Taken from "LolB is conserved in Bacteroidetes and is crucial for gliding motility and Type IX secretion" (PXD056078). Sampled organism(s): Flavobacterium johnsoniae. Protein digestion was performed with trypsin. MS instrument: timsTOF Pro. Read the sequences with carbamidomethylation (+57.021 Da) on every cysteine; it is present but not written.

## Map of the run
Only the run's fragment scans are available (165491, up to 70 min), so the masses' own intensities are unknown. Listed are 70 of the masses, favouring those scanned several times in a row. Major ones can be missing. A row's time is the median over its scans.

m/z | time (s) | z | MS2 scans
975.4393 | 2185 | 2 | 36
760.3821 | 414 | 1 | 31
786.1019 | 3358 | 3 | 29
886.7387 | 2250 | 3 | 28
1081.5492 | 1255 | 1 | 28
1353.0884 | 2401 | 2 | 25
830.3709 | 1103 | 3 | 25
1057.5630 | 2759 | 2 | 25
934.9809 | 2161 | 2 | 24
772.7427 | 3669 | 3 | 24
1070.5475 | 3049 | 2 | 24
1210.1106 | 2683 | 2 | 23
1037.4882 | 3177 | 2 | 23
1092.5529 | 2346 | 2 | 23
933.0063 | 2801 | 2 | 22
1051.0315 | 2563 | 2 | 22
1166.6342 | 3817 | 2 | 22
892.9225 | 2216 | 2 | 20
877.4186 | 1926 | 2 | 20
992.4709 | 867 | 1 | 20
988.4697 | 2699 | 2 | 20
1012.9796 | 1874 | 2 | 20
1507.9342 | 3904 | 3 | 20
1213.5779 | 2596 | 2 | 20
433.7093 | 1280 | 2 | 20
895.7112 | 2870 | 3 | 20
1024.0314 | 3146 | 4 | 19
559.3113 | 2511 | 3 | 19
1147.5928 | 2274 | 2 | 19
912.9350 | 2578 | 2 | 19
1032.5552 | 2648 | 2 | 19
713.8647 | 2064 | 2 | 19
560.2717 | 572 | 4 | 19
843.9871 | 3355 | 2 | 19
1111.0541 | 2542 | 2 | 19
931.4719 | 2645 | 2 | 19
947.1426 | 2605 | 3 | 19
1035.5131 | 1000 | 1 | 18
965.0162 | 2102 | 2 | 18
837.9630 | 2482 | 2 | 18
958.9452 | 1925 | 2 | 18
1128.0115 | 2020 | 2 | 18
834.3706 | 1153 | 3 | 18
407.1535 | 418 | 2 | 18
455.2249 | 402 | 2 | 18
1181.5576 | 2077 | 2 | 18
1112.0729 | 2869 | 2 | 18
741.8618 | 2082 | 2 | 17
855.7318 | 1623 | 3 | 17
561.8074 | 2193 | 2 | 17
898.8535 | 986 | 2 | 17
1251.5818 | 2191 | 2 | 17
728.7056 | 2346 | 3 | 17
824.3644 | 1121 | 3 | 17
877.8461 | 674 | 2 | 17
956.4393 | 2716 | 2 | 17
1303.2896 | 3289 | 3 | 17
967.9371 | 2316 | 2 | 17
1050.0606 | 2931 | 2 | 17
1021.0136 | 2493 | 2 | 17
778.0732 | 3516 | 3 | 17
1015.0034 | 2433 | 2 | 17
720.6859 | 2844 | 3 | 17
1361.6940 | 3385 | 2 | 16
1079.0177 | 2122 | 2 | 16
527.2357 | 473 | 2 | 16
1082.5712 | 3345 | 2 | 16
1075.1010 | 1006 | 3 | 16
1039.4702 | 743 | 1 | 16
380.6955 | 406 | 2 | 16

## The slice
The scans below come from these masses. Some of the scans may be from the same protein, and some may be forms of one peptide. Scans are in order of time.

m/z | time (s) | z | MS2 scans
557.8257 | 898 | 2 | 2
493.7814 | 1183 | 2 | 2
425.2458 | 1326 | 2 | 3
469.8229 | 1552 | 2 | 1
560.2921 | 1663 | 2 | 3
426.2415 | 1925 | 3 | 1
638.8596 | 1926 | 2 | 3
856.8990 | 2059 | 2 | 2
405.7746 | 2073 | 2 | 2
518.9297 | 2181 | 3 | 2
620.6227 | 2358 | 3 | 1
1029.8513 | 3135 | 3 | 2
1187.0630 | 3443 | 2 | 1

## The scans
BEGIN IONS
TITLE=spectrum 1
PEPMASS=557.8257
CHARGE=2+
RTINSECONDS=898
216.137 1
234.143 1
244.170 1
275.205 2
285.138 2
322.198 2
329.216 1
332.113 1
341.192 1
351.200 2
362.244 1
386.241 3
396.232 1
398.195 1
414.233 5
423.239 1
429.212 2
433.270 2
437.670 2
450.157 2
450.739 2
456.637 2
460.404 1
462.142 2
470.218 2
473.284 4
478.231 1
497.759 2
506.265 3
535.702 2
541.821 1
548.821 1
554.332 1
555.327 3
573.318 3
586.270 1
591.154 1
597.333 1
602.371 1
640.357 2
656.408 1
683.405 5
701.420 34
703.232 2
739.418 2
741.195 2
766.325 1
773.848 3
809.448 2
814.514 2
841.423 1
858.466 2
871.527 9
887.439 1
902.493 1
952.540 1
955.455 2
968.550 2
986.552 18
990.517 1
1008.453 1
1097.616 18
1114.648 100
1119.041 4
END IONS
Proposed peptide: KDGLPEISKK (secure, 99%)
Fragment annotation:
1114.648	p
701.420	y6
986.552	y9
871.527	y8
414.233	b4
683.405	y6-18
386.241	a4
814.514	y7
968.550	b9
275.205	y2
396.232	b4-18
548.821	p-18^2
329.216	internal-ISK
362.244	y3
216.137	a2

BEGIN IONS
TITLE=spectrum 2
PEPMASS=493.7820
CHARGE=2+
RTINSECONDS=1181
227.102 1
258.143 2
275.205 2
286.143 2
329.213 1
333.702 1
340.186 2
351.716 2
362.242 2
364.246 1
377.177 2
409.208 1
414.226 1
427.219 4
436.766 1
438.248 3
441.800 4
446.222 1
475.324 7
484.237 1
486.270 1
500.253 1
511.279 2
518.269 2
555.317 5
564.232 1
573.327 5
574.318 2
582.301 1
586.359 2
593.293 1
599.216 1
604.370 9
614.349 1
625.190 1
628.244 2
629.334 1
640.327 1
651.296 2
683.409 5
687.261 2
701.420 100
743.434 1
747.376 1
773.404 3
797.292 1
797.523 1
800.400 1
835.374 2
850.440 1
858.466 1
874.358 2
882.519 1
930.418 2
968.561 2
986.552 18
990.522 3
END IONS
Compared with scan 1, the neutral mass is about 128.09 Da lighter. The peaks in common include scan 1's y2, y3 and y6. Shifted by that mass: scan 1's b4 to 286.143 (b3 here).
Proposed peptide: DGLPEISKK (secure, 99%)
Fragment annotation:
701.420	y6
986.552	p
604.370	y5
475.324	y4
555.317	internal-PEISK
683.409	y6-18
427.219	internal-PEIS
340.186	internal-LPE
258.143	a3
286.143	b3
362.242	y3
586.359	y5-18
275.205	y2
227.102	internal-PE

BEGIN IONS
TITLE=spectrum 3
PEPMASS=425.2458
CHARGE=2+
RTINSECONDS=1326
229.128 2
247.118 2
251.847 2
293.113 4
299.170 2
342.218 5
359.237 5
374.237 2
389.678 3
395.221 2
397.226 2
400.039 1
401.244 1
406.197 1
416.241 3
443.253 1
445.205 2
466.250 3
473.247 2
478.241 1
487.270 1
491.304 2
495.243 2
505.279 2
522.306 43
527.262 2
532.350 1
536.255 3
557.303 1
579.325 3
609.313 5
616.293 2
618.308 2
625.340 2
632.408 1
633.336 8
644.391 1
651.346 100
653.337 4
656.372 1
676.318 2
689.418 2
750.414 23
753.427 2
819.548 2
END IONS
Proposed peptide: VVEYLAR (secure, 99%)
Fragment annotation:
651.346	y5
522.306	y4
750.414	y6
633.336	y5-18
359.237	y3
342.218	y3-17
293.113	internal-EY
416.241	p-18^2
505.279	y4-17
473.247	b4-18
229.128	y2-17
406.197	internal-EYL

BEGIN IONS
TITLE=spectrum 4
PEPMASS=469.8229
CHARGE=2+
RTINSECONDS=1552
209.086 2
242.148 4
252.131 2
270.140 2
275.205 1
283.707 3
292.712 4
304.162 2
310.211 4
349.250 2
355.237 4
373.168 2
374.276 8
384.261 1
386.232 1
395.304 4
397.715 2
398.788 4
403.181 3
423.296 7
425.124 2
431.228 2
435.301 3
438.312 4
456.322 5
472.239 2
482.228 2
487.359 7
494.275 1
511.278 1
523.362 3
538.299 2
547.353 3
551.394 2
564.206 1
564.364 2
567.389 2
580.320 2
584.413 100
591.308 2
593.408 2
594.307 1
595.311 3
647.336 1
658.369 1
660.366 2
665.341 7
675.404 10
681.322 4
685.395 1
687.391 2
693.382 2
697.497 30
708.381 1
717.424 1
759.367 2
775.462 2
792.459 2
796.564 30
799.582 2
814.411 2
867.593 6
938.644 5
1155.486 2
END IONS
Proposed peptide: AAVLPLVKK (secure, 99%)
Fragment annotation:
584.413	y5
697.497	y6
796.564	y7
374.276	y3
423.296	internal-VLPL
487.359	y4
867.593	y8
938.644	p
292.712	y5^2
242.148	b3
355.237	b4
310.211	internal-VLP
398.788	y7^2
547.353	b6-18
567.389	y5-17
349.250	y6^2
275.205	y2

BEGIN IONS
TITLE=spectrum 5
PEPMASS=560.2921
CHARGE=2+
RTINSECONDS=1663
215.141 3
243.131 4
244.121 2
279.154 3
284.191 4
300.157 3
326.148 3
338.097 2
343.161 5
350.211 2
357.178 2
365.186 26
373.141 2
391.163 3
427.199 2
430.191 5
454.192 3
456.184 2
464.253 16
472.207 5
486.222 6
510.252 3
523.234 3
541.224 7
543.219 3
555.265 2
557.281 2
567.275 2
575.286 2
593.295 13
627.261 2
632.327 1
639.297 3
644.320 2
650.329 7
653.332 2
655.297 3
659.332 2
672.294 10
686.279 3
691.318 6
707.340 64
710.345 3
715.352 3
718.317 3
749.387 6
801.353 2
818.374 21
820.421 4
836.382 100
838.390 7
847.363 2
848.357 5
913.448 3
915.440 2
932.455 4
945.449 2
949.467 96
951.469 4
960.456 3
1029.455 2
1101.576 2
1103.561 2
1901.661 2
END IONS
Proposed peptide: GIIENEVSMK (secure, 99%)
Fragment annotation:
836.382	y7
949.467	y8
707.340	y6
365.186	y3
818.374	y7-18
464.253	y4
593.295	y5
486.222	internal-IENE
430.191	internal-NEVS
343.161	internal-NEV
472.207	internal-ENEV
510.252	b5-17
639.297	b6-17
357.178	internal-IEN
575.286	y5-18

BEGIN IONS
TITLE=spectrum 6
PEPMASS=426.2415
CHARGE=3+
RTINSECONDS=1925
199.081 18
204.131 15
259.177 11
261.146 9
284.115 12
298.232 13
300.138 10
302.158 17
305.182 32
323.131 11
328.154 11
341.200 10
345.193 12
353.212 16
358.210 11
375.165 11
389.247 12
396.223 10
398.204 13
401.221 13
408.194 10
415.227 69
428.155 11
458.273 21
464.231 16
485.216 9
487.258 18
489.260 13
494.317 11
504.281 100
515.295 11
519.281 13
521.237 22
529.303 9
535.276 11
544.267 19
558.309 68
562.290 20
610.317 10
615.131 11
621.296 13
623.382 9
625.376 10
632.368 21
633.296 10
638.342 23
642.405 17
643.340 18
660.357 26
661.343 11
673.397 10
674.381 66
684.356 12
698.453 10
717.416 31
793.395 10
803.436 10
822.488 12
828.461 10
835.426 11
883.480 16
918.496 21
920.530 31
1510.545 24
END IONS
Proposed peptide: MKVPFGIAQTGK (secure, 99%)
Fragment annotation:
504.281	y5
415.227	y4-18
674.381	y7
305.182	y3
660.357	b6
918.496	y9
643.340	b6-17
487.258	y5-17
204.131	y2
401.221	internal-VPFG
341.200	b3-18
803.436	y8-18

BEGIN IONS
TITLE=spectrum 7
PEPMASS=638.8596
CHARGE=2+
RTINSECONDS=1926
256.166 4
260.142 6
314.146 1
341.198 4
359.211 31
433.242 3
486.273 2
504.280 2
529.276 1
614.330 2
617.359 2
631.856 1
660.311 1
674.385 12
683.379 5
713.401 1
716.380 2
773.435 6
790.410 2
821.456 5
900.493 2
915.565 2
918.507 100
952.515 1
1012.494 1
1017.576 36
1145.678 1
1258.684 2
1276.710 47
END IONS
Same neutral mass as scan 6, at another charge and at about the same time. Shared peaks include that scan's y5, y7 and y9.
Proposed peptide: MKVPFGIAQTGK (secure, 99%)
Fragment annotation:
918.507	y9
1276.710	p
1017.576	y10
359.211	b3
674.385	y7
773.435	b7
260.142	b2
821.456	y8
341.198	b3-18
433.242	y4
614.330	internal-PFGIAQ
504.280	y5
486.273	y5-18
617.359	y6
900.493	y9-18
1145.678	y11

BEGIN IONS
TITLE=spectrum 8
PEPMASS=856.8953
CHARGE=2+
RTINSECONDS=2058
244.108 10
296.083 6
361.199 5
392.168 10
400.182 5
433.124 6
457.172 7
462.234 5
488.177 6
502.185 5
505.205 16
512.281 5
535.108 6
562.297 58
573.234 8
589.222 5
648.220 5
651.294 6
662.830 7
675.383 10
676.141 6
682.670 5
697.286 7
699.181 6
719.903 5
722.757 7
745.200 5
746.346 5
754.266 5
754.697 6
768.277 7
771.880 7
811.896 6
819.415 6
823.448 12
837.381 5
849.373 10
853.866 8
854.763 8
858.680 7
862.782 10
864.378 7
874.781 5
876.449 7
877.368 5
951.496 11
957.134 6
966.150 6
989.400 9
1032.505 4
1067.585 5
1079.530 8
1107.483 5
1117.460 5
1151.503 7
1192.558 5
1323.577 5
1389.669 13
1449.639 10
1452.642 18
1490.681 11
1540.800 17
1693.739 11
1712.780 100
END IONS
Proposed peptide: GDAFNEQEFITTNAR (favoured, 80%)
Fragment annotation:
562.297	y5
505.205	b5
951.496	y8
1449.639	b13-18
675.383	y6
1151.503	b10
488.177	b5-17

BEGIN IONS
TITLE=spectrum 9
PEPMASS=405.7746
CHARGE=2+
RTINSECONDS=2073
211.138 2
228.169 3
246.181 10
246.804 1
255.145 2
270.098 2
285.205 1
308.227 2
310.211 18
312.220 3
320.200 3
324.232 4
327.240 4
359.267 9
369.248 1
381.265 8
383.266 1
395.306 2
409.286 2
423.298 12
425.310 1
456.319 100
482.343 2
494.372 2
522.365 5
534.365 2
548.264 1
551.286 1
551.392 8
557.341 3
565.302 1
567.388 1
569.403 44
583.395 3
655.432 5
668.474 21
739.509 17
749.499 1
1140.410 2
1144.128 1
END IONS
Relative to scan 4, this peptide measures about 128.10 Da lighter. Shifted by that mass, divided by the ion's charge: that scan's y3 to 246.181 (y2 here), y4 to 359.267 (y3 here), y5 to 456.319 (y4 here), y6 to 569.403 (y5 here), y6^2 to 285.205 (y5^2 here).
Proposed peptide: AAVLPLVK (secure, 99%)
Fragment annotation:
456.319	y4
569.403	y5
668.474	y6
310.211	internal-VLP
739.509	y7
423.298	internal-VLPL
246.181	y2
359.267	y3
228.169	y2-18
285.205	y5^2

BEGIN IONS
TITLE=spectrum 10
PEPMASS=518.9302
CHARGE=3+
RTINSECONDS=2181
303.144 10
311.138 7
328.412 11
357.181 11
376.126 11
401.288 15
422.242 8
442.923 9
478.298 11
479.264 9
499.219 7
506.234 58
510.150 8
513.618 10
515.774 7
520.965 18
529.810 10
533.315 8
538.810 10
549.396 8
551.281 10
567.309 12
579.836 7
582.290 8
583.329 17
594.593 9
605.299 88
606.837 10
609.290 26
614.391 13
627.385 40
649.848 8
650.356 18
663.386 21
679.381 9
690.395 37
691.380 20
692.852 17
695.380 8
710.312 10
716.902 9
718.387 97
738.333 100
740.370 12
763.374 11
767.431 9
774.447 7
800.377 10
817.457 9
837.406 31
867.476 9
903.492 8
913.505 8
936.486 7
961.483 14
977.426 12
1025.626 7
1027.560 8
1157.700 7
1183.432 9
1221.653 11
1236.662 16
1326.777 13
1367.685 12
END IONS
Proposed peptide: YRADVLVEDFAEK (probable, 90%)
Fragment annotation:
738.333	y6
718.387	b6
605.299	b5
506.234	b4
690.395	a6
837.406	y7
609.290	y5
303.144	b2-17
817.457	b7

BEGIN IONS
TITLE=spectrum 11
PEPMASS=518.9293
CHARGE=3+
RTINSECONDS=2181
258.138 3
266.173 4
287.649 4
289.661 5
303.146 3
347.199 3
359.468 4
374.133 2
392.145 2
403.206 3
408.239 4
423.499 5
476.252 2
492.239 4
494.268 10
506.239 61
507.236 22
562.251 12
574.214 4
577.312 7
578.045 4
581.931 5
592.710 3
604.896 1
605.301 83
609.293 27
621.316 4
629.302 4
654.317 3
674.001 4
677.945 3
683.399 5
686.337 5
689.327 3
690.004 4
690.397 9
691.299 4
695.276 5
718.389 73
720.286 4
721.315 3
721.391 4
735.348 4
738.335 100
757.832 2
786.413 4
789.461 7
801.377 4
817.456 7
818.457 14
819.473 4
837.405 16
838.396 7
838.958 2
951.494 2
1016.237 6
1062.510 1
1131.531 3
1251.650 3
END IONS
The same precursor as scan 10 and at about the same time. The peaks in common include scan 10's b4, b5, b6, b7, y5, y6 and y7.
Proposed peptide: YRADVLVEDFAEK (secure, 99%)
Fragment annotation:
738.335	y6
605.301	b5
718.389	b6
506.239	b4
609.293	y5
837.405	y7
494.268	y4
690.397	a6
577.312	a5
817.456	b7
303.146	b2-17
347.199	y3
721.315	y6-17
392.145	internal-EDF
476.252	y4-18

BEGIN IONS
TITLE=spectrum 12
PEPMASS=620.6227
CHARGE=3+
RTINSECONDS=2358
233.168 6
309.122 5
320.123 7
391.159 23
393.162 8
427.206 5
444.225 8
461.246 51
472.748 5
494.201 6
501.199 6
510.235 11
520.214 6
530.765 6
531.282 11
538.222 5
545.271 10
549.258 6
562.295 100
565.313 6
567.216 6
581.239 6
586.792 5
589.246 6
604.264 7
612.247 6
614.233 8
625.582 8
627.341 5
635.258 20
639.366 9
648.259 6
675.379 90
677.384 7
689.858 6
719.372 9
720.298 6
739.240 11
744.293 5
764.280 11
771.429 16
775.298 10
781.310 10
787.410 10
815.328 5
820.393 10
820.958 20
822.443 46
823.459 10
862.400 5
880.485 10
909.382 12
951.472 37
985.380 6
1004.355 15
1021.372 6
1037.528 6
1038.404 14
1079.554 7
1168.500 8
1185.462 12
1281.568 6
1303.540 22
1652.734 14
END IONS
Proposed peptide: FGDAFNEQEFITTNAR (secure, 99%)
Fragment annotation:
562.295	y5
675.379	y6
461.246	y4
822.443	y7
951.472	y8
391.159	b4
635.258	b6-17
1038.404	b9
909.382	b8
1185.462	b10
510.235	a5
764.280	b7-17
531.282	y9-18^2
545.271	y5-17
781.310	b7
444.225	y4-17
320.123	b3
1079.554	y9
520.214	b5-18
1021.372	b9-17
538.222	b5

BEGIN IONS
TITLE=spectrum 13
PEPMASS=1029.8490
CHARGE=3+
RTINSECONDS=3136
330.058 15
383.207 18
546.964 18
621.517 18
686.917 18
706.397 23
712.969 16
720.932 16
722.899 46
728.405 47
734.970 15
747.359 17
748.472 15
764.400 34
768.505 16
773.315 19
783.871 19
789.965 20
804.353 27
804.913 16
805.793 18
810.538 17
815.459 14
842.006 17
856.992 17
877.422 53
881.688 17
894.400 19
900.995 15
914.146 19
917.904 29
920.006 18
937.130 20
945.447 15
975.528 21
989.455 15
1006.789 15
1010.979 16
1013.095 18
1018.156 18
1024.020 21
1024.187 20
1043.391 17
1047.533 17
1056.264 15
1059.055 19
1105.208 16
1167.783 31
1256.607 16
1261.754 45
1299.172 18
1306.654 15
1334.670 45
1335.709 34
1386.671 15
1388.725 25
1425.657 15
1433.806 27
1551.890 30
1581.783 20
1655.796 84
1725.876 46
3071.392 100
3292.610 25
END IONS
Proposed peptide: unknown

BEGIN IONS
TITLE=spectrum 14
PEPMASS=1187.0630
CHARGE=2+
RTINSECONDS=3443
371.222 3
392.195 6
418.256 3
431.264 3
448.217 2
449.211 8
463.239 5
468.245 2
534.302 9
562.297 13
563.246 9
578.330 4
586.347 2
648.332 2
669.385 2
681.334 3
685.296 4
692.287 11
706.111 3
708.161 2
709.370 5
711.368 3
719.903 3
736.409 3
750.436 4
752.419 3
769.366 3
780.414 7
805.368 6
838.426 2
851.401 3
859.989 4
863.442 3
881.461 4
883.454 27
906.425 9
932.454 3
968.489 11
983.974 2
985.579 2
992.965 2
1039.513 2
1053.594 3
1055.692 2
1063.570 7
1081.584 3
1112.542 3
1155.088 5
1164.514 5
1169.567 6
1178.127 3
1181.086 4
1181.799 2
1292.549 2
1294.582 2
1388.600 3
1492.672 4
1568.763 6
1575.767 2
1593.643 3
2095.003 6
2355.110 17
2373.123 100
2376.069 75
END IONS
Proposed peptide: MFLAVFATSLQEETLEDGSER (secure, 99%)
Fragment annotation:
2373.123	p
562.297	b5
968.489	b9
692.287	y6
563.246	y5
906.425	y8
1063.570	b10-18
780.414	b7
2095.003	y19
805.368	y7
1568.763	b14
392.195	b3
463.239	b4
709.370	b6
1164.514	y10
1492.672	y13
881.461	b8
1081.584	b10
752.419	a7
1112.542	y20-18^2
1388.600	y12-17
863.442	b8-18
431.264	internal-FLAV
1039.513	y19-17^2
448.217	y4
1292.549	y11

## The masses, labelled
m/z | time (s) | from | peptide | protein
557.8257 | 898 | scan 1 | KDGLPEISKK | glyQS
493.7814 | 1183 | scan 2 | DGLPEISKK | glyQS
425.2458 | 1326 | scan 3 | VVEYLAR | glyQS
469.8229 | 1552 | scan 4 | AAVLPLVKK | glyQS
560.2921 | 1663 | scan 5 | GIIENEVSMK | glyQS
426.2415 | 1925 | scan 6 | MKVPFGIAQTGK | glyQS
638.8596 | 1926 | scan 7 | MKVPFGIAQTGK | glyQS
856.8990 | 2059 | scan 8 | GDAFNEQEFITTNAR (uncertain) | glyQS, if the peptide is right
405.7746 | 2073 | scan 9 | AAVLPLVK | glyQS
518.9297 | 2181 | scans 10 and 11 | YRADVLVEDFAEK | glyQS
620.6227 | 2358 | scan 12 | FGDAFNEQEFITTNAR | glyQS
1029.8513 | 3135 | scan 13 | unknown | -
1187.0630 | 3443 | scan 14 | MFLAVFATSLQEETLEDGSER | glyQS

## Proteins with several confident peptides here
- Scans 1, 2, 3, 4, 5, 6, 7, 9, 10, 11, 12 and 14: 10 peptides of Glycine--tRNA ligase (glyQS, A0A1M5RV21). These scans cover residues 100-112, 128-150, 236-247, 380-400, 414-431 and 498-507 of its 513 residues. Scan 8 may belong here too.